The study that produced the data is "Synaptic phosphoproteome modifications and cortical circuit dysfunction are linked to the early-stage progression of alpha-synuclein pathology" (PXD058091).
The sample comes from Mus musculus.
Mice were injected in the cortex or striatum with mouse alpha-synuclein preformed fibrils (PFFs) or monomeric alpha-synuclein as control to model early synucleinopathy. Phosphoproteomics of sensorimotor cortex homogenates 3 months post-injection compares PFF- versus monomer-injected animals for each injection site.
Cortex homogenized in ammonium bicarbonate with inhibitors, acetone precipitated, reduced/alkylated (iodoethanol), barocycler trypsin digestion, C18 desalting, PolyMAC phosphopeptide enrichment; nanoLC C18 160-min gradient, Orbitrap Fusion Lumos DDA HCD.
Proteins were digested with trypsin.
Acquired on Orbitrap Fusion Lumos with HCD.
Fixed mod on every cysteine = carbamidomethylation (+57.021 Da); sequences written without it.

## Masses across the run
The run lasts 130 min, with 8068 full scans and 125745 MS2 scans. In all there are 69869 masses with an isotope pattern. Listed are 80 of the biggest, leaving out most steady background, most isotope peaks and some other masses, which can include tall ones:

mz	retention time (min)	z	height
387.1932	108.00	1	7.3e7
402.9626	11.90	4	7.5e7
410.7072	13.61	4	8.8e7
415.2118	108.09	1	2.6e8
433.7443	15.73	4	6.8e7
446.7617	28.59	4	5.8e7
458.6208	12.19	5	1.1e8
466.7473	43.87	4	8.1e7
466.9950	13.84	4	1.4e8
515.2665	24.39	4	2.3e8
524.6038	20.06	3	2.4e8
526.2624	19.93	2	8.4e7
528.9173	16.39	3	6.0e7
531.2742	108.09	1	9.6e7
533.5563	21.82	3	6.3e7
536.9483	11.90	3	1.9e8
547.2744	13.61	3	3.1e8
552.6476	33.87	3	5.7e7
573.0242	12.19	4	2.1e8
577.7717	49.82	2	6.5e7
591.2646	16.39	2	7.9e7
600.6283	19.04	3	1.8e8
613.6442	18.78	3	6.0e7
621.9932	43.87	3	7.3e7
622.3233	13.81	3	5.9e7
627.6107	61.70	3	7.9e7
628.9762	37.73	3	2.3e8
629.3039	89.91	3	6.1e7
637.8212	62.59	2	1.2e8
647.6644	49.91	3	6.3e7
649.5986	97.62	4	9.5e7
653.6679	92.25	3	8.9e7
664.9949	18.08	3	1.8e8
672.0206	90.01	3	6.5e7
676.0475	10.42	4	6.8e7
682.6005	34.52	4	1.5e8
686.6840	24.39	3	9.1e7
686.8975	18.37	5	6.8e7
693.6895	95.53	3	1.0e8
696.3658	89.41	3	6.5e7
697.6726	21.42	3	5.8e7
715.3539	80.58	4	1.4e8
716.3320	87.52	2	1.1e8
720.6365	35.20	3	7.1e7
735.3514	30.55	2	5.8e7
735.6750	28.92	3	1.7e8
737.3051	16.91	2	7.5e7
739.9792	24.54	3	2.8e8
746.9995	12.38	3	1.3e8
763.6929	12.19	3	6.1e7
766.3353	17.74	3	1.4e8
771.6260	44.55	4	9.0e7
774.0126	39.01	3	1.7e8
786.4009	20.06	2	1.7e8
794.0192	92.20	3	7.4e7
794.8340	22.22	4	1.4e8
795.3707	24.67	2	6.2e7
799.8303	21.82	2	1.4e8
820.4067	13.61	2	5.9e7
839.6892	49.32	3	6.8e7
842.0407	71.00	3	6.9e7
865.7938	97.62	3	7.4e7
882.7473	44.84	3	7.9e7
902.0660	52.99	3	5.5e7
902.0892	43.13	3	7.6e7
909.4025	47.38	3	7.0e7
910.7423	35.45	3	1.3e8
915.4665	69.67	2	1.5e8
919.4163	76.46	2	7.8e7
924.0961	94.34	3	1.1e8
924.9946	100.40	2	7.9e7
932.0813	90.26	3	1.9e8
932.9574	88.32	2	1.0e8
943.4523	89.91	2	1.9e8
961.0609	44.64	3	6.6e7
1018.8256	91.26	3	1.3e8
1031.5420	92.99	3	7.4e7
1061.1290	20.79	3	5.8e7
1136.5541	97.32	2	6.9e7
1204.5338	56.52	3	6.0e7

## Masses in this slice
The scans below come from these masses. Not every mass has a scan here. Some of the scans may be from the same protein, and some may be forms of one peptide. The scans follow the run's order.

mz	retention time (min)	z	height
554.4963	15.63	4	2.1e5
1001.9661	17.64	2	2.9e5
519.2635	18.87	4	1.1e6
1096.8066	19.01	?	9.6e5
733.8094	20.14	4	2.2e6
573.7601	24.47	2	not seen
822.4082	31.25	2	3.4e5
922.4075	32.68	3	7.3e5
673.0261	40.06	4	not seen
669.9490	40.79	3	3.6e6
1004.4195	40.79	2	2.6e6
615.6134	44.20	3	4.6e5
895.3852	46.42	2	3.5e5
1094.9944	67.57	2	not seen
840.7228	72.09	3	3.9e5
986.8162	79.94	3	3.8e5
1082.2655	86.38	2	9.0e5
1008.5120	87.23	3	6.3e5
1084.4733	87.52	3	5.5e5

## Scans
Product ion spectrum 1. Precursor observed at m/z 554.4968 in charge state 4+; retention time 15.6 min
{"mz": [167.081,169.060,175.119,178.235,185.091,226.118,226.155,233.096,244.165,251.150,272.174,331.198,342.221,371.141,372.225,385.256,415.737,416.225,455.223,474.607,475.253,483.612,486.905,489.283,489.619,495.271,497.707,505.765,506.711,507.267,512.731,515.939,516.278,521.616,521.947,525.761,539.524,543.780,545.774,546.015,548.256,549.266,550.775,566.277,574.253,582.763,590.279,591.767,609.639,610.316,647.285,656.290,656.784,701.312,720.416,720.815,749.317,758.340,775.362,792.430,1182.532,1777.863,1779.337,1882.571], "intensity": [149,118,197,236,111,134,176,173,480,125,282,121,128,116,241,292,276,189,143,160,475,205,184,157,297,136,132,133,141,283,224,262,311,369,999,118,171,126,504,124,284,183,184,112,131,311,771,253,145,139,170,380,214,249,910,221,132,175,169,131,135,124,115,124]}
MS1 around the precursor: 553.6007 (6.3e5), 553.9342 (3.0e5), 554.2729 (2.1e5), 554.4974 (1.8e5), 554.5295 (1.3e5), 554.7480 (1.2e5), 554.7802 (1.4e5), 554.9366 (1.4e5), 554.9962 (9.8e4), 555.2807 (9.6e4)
Likeliest peptide: unidentified

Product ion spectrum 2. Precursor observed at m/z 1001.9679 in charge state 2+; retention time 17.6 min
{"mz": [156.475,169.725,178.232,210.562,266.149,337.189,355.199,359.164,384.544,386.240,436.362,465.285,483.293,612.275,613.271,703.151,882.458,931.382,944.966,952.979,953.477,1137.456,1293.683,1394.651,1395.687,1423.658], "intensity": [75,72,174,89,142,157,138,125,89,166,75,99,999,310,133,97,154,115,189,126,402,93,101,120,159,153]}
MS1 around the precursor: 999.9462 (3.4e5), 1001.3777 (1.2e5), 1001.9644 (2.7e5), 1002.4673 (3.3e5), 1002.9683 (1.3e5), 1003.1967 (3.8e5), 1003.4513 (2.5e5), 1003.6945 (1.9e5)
Likeliest peptide: not identified

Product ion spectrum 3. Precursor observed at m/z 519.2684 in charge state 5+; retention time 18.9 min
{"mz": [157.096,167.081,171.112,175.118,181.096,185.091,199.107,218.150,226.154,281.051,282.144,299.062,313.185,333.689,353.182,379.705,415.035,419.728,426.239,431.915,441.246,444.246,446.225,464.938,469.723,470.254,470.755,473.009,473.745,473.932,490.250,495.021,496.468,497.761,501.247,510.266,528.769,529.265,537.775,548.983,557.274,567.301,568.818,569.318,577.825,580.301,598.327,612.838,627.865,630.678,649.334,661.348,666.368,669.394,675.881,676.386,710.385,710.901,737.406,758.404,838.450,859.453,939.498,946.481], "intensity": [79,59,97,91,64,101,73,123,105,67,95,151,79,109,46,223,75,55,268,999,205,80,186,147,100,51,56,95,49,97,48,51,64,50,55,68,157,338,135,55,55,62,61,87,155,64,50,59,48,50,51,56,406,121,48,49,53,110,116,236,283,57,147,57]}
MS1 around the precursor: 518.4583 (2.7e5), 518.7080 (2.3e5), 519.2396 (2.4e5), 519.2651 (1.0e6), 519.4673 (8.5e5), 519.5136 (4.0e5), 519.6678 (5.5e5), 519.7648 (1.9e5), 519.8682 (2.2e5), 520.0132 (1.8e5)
Likeliest peptide: KKEQKPFT(ph)PASPVQSTPSKPSDK (toss-up) / KKEQKPFTPAS(ph)PVQSTPSKPSDK (long shot)
Localization is not certain.
Protein: Calpastatin (Cast, P51125)
Assigned peaks for the first candidate:
- 529.265: y10-NH3++
- 758.404: y7+
- 379.705: y7++
- 446.225: y4+
- 528.769: y10-H2O++
- 537.775: y10++
- 710.901: b13-H3PO4++
- 313.185: b5-NH3++
- 612.838: b11-H3PO4++
- 946.481: y9+
- 859.453: y8+
- 661.348: y6+
- 473.745: y9++
- 353.182: internal-PASP

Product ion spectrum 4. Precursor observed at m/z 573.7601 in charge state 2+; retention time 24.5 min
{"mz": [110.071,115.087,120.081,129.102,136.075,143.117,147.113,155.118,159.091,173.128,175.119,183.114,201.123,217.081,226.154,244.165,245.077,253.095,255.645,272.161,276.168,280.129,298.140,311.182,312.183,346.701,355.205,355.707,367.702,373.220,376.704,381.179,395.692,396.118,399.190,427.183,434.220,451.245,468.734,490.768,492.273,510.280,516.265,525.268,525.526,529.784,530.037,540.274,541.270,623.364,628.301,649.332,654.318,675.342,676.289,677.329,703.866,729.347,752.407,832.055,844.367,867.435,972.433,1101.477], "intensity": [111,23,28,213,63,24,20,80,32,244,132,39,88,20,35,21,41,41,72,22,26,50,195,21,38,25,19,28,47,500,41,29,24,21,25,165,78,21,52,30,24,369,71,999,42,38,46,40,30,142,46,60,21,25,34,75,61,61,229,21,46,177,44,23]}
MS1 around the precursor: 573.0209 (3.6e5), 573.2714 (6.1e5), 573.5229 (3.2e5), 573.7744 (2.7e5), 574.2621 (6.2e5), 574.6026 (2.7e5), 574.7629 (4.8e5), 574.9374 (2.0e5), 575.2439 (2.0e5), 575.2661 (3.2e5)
Likeliest peptide: not identified

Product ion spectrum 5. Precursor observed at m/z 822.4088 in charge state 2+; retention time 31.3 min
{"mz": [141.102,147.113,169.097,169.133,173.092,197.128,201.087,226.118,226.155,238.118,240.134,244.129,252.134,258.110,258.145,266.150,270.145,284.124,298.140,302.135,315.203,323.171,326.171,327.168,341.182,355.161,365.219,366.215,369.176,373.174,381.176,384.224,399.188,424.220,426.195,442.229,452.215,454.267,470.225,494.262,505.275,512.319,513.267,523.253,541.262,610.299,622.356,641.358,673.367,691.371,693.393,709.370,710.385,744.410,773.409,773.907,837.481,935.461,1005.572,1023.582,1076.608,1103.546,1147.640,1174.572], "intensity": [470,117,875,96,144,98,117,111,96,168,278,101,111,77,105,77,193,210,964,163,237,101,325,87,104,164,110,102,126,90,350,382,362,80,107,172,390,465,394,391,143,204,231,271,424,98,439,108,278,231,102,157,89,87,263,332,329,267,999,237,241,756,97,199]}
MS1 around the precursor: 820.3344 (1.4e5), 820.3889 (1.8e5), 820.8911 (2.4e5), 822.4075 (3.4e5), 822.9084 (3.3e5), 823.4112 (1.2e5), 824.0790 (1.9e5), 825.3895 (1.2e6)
Likeliest peptide: PAETAAPAPVEKS(ph)PAK (near certain)
Protein: Histone H1.5 (H1-5, P43276)
Assigned peaks:
- 1005.572: y10-H3PO4+
- 298.140: b3+
- 169.097: b2+
- 1103.546: y10+
- 141.102: a2+
- 454.267: internal-PVEK
- 622.356: internal-PAPVEK
- 541.262: b6+
- 470.225: b5+
- 494.262: internal-PAPVE
- 452.215: b5-H2O+
- 384.224: y4-H3PO4+
- 399.188: b4+
- 381.176: b4-H2O+
- 773.907: parent-H3PO4++ isotope
- 837.481: y8-H3PO4+
- 326.171: internal-PVE
- 240.134: internal-AAP
- 523.253: b6-H2O+
- 935.461: y8+
- 773.409: parent-H3PO4++
- 1076.608: y11-H3PO4+
- 315.203: y3+
- 513.267: a6+
- 284.124: internal-AET-H2O
- 512.319: y5-H3PO4+
- 270.145: a3+
- 442.229: a5+
- 302.135: internal-AET
- 173.092: internal-TA
- 147.113: y1+
- 201.087: internal-AE
- 226.118: internal-TAA-H2O
- 365.219: internal-PAPV
- 641.358: y6-H3PO4+
- 258.145: internal-EK
- 341.182: internal-TAAP
- 244.129: internal-TAA
- 610.299: y5+
- 197.128: internal-PV
- 1147.640: y12-H3PO4+
- 169.133: internal-PV-CO
- 373.174: internal-AETA
- 266.150: internal-PAP

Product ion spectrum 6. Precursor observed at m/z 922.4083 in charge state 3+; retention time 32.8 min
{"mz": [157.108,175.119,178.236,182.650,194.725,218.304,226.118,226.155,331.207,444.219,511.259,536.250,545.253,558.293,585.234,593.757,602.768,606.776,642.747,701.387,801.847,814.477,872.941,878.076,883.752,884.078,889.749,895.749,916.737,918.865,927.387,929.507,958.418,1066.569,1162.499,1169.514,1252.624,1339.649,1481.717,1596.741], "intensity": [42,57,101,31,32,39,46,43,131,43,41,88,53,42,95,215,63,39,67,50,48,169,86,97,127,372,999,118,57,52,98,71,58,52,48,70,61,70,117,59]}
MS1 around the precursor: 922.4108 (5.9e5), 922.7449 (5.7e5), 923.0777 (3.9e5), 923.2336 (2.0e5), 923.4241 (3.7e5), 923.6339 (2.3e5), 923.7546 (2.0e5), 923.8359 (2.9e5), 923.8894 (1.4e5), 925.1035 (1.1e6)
Likeliest peptide: RTGES(ph)ARSEDDAASGEHDIQIEGVR (toss-up) / RTGESARS(ph)EDDAASGEHDIQIEGVR (toss-up)
Localization is not certain.
Protein: Synaptic vesicle 2-related protein (Svop, Q8BFT9)
Assigned peaks for the first candidate:
- 889.749: parent-H3PO4+++
- 593.757: b11-H3PO4++
- 814.477: y7+
- 331.207: y3+
- 1481.717: y14+
- 927.387: b18-H3PO4++
- 585.234: b10++
- 536.250: b10-H3PO4++
- 929.507: y8+
- 1339.649: y12+
- 642.747: b11++
- 1252.624: y11+
- 1596.741: y15+
- 916.737: parent-NH3+++
- 175.119: y1+
- 918.865: b17++
- 1066.569: y9+
- 701.387: y6+
- 444.219: b4+
- 157.108: y1-H2O+

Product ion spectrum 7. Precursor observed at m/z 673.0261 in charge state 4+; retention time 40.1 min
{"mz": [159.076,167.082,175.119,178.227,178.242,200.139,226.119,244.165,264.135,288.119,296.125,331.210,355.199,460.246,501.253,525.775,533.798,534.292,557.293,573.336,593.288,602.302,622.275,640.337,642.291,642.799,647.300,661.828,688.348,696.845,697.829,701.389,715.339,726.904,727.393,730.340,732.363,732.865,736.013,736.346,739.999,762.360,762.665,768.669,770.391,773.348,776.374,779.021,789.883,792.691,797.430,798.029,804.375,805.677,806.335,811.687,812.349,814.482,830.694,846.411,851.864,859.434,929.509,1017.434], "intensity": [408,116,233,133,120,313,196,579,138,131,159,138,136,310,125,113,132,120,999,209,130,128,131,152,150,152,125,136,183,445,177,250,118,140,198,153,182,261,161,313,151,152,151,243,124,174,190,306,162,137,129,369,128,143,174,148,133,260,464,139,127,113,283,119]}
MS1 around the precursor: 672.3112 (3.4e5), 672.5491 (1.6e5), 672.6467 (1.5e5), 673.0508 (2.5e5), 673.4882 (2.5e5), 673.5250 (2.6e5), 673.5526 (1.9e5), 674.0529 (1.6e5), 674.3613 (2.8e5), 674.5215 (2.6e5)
Likeliest peptide: TGESARS(ph)EDDAAS(ph)GEHDIQIEGVR (toss-up) / TGES(ph)ARSEDDAAS(ph)GEHDIQIEGVR (toss-up)
Localization is not certain.
Protein: Synaptic vesicle 2-related protein (Svop, Q8BFT9)
Assigned peaks for the first candidate:
- 696.845: y13-H3PO4++
- 159.076: b2+
- 460.246: y4+
- 929.509: y8+
- 732.865: y14-H3PO4++ isotope
- 814.482: y7+
- 701.389: y6+
- 175.119: y1+
- 573.336: y5+
- 732.363: y14-H3PO4++
- 789.883: y15-H3PO4++
- 331.210: y3+
- 288.119: b3+

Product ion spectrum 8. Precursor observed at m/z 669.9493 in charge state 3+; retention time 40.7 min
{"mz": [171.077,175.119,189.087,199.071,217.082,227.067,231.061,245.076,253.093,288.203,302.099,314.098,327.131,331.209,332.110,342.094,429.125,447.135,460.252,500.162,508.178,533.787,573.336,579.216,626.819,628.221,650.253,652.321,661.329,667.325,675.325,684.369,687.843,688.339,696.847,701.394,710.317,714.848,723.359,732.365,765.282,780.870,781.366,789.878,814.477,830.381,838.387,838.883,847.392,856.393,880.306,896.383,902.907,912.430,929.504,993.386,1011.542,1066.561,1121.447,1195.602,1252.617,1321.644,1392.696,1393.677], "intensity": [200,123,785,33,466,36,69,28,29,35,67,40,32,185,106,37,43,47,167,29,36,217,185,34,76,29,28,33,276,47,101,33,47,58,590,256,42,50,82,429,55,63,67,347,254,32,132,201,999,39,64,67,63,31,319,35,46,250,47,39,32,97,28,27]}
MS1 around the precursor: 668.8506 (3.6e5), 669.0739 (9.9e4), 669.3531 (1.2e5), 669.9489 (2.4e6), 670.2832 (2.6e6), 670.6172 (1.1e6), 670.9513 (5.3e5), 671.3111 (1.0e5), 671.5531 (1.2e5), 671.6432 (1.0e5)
Likeliest peptide: SEDDAAS(ph)GEHDIQIEGVR (near certain)
Protein: Synaptic vesicle 2-related protein (Svop, Q8BFT9)
Assigned peaks:
- 847.392: y16-H3PO4++
- 189.087: a2+
- 696.847: y13-H3PO4++
- 217.082: b2+
- 732.365: y14-H3PO4++
- 789.878: y15-H3PO4++
- 929.504: y8+
- 661.329: y12-H3PO4++
- 701.394: y6+
- 814.477: y7+
- 1066.561: y9+
- 533.787: y9++
- 331.209: y3+
- 573.336: y5+
- 460.252: y4+
- 175.119: y1+
- 332.110: b3+
- 1321.644: y12-H3PO4+
- 626.819: y11++
- 231.061: internal-DD
- 896.383: y16++
- 302.099: internal-DDA
- 447.135: b4+
- 429.125: b4-H2O+
- 710.317: y12++
- 314.098: b3-H2O+
- 1195.602: y10+
- 227.067: internal-ED-H2O
- 199.071: b2-H2O+
- 684.369: y6-NH3+
- 500.162: b5-H2O+
- 253.093: internal-HD
- 1392.696: y13-H3PO4+
- 245.076: internal-ED

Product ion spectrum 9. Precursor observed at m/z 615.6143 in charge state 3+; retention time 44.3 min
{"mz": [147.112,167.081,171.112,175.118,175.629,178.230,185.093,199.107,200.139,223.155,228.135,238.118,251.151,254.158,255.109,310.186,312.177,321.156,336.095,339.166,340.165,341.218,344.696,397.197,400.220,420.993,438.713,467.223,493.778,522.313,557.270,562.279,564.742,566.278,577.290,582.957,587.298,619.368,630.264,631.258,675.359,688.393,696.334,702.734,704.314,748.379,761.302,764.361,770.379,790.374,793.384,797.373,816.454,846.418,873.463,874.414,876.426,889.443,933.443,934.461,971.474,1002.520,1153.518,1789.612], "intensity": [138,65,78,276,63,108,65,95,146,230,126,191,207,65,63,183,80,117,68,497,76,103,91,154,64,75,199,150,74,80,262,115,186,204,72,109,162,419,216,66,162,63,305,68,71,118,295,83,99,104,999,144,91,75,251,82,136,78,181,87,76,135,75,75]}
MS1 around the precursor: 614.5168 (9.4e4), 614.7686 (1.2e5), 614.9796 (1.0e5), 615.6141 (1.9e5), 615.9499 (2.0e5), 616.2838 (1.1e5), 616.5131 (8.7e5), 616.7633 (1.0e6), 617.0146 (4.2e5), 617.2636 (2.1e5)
Likeliest peptide: HNASYGMLGQS(ph)PPLHR (near certain)
Protein: Rho GTPase-activating protein 33 (Arhgap33, Q80YF9)
Assigned peaks:
- 619.368: y5+
- 761.302: b7+
- 175.118: y1+
- 873.463: y8-H3PO4+
- 630.264: b6+
- 564.742: b11-H3PO4++
- 310.186: y5++
- 748.379: y14-H3PO4++
- 582.957: parent-H3PO4+++
- 344.696: y6-H3PO4++
- 816.454: y7-H3PO4+
- 522.313: y4+
- 312.177: y2+
- 493.778: y9-H3PO4++
- 688.393: y6-H3PO4+

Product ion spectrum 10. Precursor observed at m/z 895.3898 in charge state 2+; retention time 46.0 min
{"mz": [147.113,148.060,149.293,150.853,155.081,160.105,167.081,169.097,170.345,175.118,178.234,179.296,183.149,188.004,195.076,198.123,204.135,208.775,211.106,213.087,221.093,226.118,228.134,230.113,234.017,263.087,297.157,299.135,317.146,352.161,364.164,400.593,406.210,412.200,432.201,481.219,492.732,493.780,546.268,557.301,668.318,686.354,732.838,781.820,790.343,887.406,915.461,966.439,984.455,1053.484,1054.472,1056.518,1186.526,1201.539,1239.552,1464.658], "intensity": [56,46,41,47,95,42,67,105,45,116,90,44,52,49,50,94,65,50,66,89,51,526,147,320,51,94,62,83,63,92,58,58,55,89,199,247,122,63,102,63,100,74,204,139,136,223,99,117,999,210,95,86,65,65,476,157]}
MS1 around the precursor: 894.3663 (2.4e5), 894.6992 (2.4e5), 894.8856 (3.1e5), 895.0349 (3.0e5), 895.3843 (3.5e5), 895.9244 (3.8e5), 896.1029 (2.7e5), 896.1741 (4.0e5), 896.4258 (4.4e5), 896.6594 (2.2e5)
Likeliest peptide: VQPQWS(ph)PPAGTEPCR (near certain)
Protein: Cysteine--tRNA ligase, cytoplasmic (Cars1, Q9ER72)
Assigned peaks:
- 984.455: y9+
- 226.118: internal-QP
- 1239.552: y11-H3PO4+
- 230.113: internal-AGT
- 887.406: y8+
- 1053.484: y10-H3PO4+
- 732.838: y13-H3PO4++
- 432.201: y3+
- 1464.658: y13-H3PO4+
- 228.134: b2+
- 781.820: y13++
- 790.343: y7+
- 492.732: y9++
- 966.439: y9-H2O+
- 175.118: y1+
- 169.097: internal-PA
- 198.123: internal-QP-CO
- 412.200: internal-PQW
- 211.106: b2-NH3+

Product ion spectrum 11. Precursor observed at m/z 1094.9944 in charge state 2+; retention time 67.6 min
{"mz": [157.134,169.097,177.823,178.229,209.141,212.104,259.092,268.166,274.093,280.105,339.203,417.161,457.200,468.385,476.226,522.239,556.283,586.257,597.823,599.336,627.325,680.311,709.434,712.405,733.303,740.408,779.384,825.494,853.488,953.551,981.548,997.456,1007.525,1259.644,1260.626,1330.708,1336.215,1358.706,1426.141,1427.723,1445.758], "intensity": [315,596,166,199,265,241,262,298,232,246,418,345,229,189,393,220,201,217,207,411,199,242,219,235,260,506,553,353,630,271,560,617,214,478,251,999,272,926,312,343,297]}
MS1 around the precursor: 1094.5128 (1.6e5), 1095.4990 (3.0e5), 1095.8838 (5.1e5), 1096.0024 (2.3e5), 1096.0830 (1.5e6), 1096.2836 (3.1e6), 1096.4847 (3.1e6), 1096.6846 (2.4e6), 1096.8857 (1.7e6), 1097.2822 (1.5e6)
Likeliest peptide: RAEAQALLQDYVSTQS(ph)AEE (very likely) / RAEAQALLQDYVST(ph)QSAEE (long shot)
Localization is not certain.
Protein: Alanyl-tRNA editing protein Aarsd1 (Aarsd1, Q3THG9)
Assigned peaks for the first candidate:
- 1330.708: a12+
- 1358.706: b12+
- 853.488: b8+
- 981.548: b9+
- 740.408: b7+
- 1259.644: b11+
- 825.494: a8+
- 417.161: y4-H3PO4+
- 1427.723: b13-H2O+
- 1445.758: b13+
- 953.551: a9+
- 259.092: y2-H2O+
- 733.303: y7-H3PO4+
- 556.283: b5+
- 627.325: b6+

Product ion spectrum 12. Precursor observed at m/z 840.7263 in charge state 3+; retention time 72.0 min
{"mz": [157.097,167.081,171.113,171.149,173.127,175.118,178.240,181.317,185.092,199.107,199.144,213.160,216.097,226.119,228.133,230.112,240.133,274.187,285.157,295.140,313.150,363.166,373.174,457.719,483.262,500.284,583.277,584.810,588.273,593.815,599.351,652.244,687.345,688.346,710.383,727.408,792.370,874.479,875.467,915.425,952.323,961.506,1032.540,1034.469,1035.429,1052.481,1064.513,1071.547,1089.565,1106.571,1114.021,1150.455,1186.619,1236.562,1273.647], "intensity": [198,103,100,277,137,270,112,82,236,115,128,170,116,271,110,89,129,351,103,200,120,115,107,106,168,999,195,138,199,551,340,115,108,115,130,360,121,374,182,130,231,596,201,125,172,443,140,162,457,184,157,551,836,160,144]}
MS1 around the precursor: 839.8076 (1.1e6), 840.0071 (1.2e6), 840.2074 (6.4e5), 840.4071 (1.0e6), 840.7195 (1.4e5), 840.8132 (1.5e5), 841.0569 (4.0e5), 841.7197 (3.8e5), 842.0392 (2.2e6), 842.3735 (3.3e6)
Likeliest peptide: VVTTHS(ph)SGWDPSPGASFQVPEVR (long shot) / VVTTHSS(ph)GWDPSPGASFQVPEVR (long shot) / VVT(ph)THSSGWDPSPGASFQVPEVR (long shot) / VVTT(ph)HSSGWDPSPGASFQVPEVR (long shot)
Localization is not certain.
Protein: MAP6 domain-containing protein 1 (Map6d1, Q14BB9)
Assigned peaks for the first candidate:
- 500.284: y4+
- 1186.619: y11+
- 961.506: y8+
- 593.815: y11++
- 1150.455: b10+
- 1089.565: y10+
- 1052.481: b10-H3PO4+
- 874.479: y7+
- 727.408: y6+
- 274.187: y2+
- 599.351: y5+
- 171.149: a2+
- 226.119: internal-PGA
- 175.118: y1+
- 185.092: internal-PS
- 1032.540: y9+
- 588.273: internal-PGASFQ
- 157.097: internal-PS-CO
- 1035.429: b9+
- 483.262: y4-NH3+
- 1071.547: y10-H2O+
- 1236.562: b12-H3PO4+
- 1273.647: y12+
- 584.810: y11-H2O++
- 710.383: y6-NH3+
- 199.144: b2+
- 313.150: internal-SPGA
- 216.097: internal-GAS
- 363.166: internal-SFQ
- 228.133: internal-QV
- 167.081: internal-PS-H2O

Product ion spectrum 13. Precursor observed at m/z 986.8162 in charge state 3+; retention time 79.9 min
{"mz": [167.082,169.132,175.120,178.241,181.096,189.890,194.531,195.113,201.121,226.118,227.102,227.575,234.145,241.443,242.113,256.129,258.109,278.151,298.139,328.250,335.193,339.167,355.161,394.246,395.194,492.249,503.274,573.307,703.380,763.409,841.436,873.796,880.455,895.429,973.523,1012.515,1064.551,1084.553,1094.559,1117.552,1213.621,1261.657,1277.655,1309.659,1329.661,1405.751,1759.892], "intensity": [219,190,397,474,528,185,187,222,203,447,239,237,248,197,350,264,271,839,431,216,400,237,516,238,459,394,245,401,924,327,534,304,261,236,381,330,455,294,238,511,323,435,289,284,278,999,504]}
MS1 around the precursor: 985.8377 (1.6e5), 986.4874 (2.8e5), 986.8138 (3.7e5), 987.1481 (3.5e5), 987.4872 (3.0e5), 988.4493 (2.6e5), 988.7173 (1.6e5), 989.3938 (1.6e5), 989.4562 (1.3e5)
Likeliest peptide: SAT(ph)PPPAEPASLPQEPPKAFSWASVTSK (toss-up) / S(ph)ATPPPAEPASLPQEPPKAFSWASVTSK (long shot)
Localization is not certain.
Protein: Ras GTPase-activating protein-binding protein 2 (G3bp2, P97379)
Assigned peaks for the first candidate:
- 1405.751: y13+
- 703.380: y13++
- 355.161: internal-PQE
- 1759.892: y16+
- 395.194: internal-PPAE
- 1064.551: y20++
- 1261.657: y24++
- 298.139: internal-PAE
- 335.193: y3+
- 492.249: internal-PPPAE
- 242.113: b3-H3PO4+
- 1012.515: y9+
- 256.129: internal-PAS
- 880.455: y16++
- 234.145: y2+
- 394.246: internal-PPKA
- 339.167: b4-H3PO4+

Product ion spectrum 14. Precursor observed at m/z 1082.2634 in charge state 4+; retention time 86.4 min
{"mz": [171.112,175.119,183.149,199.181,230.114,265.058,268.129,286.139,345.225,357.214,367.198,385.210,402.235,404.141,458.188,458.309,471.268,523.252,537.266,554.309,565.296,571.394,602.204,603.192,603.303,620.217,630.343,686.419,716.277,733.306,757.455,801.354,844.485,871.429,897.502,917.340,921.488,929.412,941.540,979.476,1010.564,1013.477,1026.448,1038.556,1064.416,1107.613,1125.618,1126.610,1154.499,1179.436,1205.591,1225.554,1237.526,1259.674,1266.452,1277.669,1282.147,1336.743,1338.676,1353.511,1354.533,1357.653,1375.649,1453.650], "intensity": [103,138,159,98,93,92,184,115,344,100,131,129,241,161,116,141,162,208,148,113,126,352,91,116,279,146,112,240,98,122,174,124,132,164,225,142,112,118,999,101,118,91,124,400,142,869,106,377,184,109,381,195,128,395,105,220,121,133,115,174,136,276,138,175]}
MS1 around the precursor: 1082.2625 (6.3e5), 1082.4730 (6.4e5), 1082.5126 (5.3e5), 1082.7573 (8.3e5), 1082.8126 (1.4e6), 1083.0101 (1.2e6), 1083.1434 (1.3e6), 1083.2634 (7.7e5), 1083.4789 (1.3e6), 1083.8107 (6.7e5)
Likeliest peptide: LLEKNEGITQPLPDSPKPMGTDQAIDALSSDFTCSS(ph)PTGK (toss-up) / LLEKNEGITQPLPDSPKPMGTDQAIDALSSDFTCS(ph)SPTGK (long shot) / LLEKNEGITQPLPDSPKPMGTDQAIDALSSDFT(ph)CSSPTGK (long shot)
Localization is not certain.
Protein: Calpastatin (Cast, P51125), if the peptide is right
Assigned peaks for the first candidate:
- 1126.610: b10+
- 402.235: y4+
- 897.502: b8+
- 1353.511: y12+
- 917.340: y8+
- 1064.416: y9+
- 1336.743: b12+
- 385.210: y4-NH3+
- 1179.436: y10+
- 199.181: a2+

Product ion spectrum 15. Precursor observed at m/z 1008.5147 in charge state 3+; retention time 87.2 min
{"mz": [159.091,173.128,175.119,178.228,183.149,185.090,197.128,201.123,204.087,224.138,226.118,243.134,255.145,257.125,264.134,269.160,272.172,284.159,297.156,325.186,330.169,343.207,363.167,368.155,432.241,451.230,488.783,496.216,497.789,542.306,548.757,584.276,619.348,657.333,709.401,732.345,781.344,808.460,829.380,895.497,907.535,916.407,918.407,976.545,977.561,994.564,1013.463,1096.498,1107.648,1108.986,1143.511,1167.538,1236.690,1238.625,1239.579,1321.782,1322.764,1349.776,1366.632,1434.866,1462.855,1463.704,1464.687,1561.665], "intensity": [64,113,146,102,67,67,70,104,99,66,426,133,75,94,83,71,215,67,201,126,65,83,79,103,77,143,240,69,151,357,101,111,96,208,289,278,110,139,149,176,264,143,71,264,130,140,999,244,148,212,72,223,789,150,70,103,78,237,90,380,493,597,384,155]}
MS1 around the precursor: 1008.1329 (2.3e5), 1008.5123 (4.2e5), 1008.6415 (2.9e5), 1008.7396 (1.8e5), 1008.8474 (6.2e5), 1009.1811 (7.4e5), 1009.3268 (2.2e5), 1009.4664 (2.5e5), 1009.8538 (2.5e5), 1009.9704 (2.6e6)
Likeliest peptide: ILRGPGDVVSIEILPGAAAT(ph)PSGDDAQAPR (near certain)
Protein: Formin-like protein 1 (Fmnl1, Q9JL26)
Assigned peaks:
- 1013.463: y10+
- 1236.690: b12+
- 1463.704: y16-H3PO4+
- 1462.855: b14+
- 226.118: internal-PGA
- 1434.866: a14+
- 542.306: y5+
- 709.401: b7+
- 732.345: y16-H3PO4++
- 976.545: b10-H2O+
- 907.535: b9+
- 1096.498: y11-H3PO4+
- 488.783: b10-H2O++
- 1349.776: b13+
- 1167.538: y12-H3PO4+
- 272.172: y2+
- 657.333: y6+
- 297.156: internal-QAP
- 1561.665: y16+
- 497.789: b10++
- 829.380: y8+
- 1107.648: b11+
- 175.119: y1+
- 916.407: y9+
- 994.564: b10+
- 808.460: b8+
- 243.134: internal-IE
- 173.128: internal-SI-CO
- 584.276: y12-H3PO4++
- 781.344: y16++
- 201.123: internal-SI
- 1321.782: a13+
- 548.757: y11-H3PO4++
- 1366.632: y15-H3PO4+
- 343.207: y3+
- 255.145: y2-NH3+
- 185.090: internal-PS

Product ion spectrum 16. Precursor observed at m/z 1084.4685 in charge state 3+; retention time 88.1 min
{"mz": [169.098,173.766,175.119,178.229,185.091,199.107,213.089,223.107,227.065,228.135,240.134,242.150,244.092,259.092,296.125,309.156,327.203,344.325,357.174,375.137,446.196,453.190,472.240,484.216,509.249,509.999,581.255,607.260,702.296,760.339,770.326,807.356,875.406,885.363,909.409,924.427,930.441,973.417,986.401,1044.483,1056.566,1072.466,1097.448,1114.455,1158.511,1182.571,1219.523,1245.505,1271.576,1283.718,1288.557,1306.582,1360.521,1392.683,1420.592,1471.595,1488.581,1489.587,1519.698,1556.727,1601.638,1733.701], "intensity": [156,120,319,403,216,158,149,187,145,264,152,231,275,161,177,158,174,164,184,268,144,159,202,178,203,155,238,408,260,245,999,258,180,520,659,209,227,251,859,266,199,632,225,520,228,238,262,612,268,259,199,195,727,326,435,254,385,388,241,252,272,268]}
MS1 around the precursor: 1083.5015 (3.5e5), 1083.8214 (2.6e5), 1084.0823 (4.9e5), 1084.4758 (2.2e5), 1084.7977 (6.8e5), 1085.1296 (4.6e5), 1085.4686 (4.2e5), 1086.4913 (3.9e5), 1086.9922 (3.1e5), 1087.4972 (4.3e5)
Likeliest peptide: VSQGHN(deam)GDLYFSNVMLQDMQTDYSCNAR (very likely)
Protein: Neurofascin (Nfasc, Q810U3)
Assigned peaks:
- 770.326: y6+
- 986.401: y8+
- 1360.521: y11+
- 909.409: b9+
- 1072.466: b10+
- 1245.505: y10+
- 885.363: y7+
- 1114.455: y9+
- 1420.592: b13+
- 607.260: y5+
- 1489.587: y12+ isotope
- 1488.581: y12+
- 175.119: y1+
- 244.092: internal-QD
- 1601.638: y13+
- 375.137: internal-QDM
- 1219.523: b11+
- 702.296: b13-NH3++
- 973.417: y16++
- 760.339: b14++
- 1519.698: b14+
- 242.150: internal-LQ
- 1097.448: y9-NH3+
- 509.249: b5+
- 1288.557: b12-H2O+
- 1306.582: b12+
- 357.174: internal-LQD
- 169.098: b2-H2O+
- 446.196: b9-H2O++

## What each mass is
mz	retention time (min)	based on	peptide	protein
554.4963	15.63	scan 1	no label	-
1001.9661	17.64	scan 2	no label	-
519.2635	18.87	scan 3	KKEQKPFT(ph)PASPVQSTPSKPSDK (site uncertain)	Cast
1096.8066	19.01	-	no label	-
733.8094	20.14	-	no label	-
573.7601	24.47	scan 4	no label	-
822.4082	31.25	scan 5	PAETAAPAPVEKS(ph)PAK	H1-5
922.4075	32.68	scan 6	RTGES(ph)ARSEDDAASGEHDIQIEGVR (site uncertain)	Svop
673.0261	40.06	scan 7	TGESARS(ph)EDDAAS(ph)GEHDIQIEGVR (site uncertain)	Svop
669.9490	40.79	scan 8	SEDDAAS(ph)GEHDIQIEGVR	Svop
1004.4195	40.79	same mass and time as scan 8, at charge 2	SEDDAAS(ph)GEHDIQIEGVR	Svop
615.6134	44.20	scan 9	HNASYGMLGQS(ph)PPLHR	Arhgap33
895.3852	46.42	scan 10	VQPQWS(ph)PPAGTEPCR	Cars1
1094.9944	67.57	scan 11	RAEAQALLQDYVSTQS(ph)AEE (site uncertain)	Aarsd1
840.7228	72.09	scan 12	VVTTHS(ph)SGWDPSPGASFQVPEVR (site uncertain)	Map6d1
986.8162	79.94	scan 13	SAT(ph)PPPAEPASLPQEPPKAFSWASVTSK (site uncertain)	G3bp2
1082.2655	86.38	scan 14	LLEKNEGITQPLPDSPKPMGTDQAIDALSSDFTCSS(ph)PTGK (only a guess)	Cast, if the peptide is right
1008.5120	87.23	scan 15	ILRGPGDVVSIEILPGAAAT(ph)PSGDDAQAPR	Fmnl1
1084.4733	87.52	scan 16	VSQGHN(deam)GDLYFSNVMLQDMQTDYSCNAR	Nfasc

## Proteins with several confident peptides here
- Scans 6, 7 and 8: 3 peptides of Synaptic vesicle 2-related protein (Svop, Q8BFT9). These scans cover residues 18-42 of its 548 residues.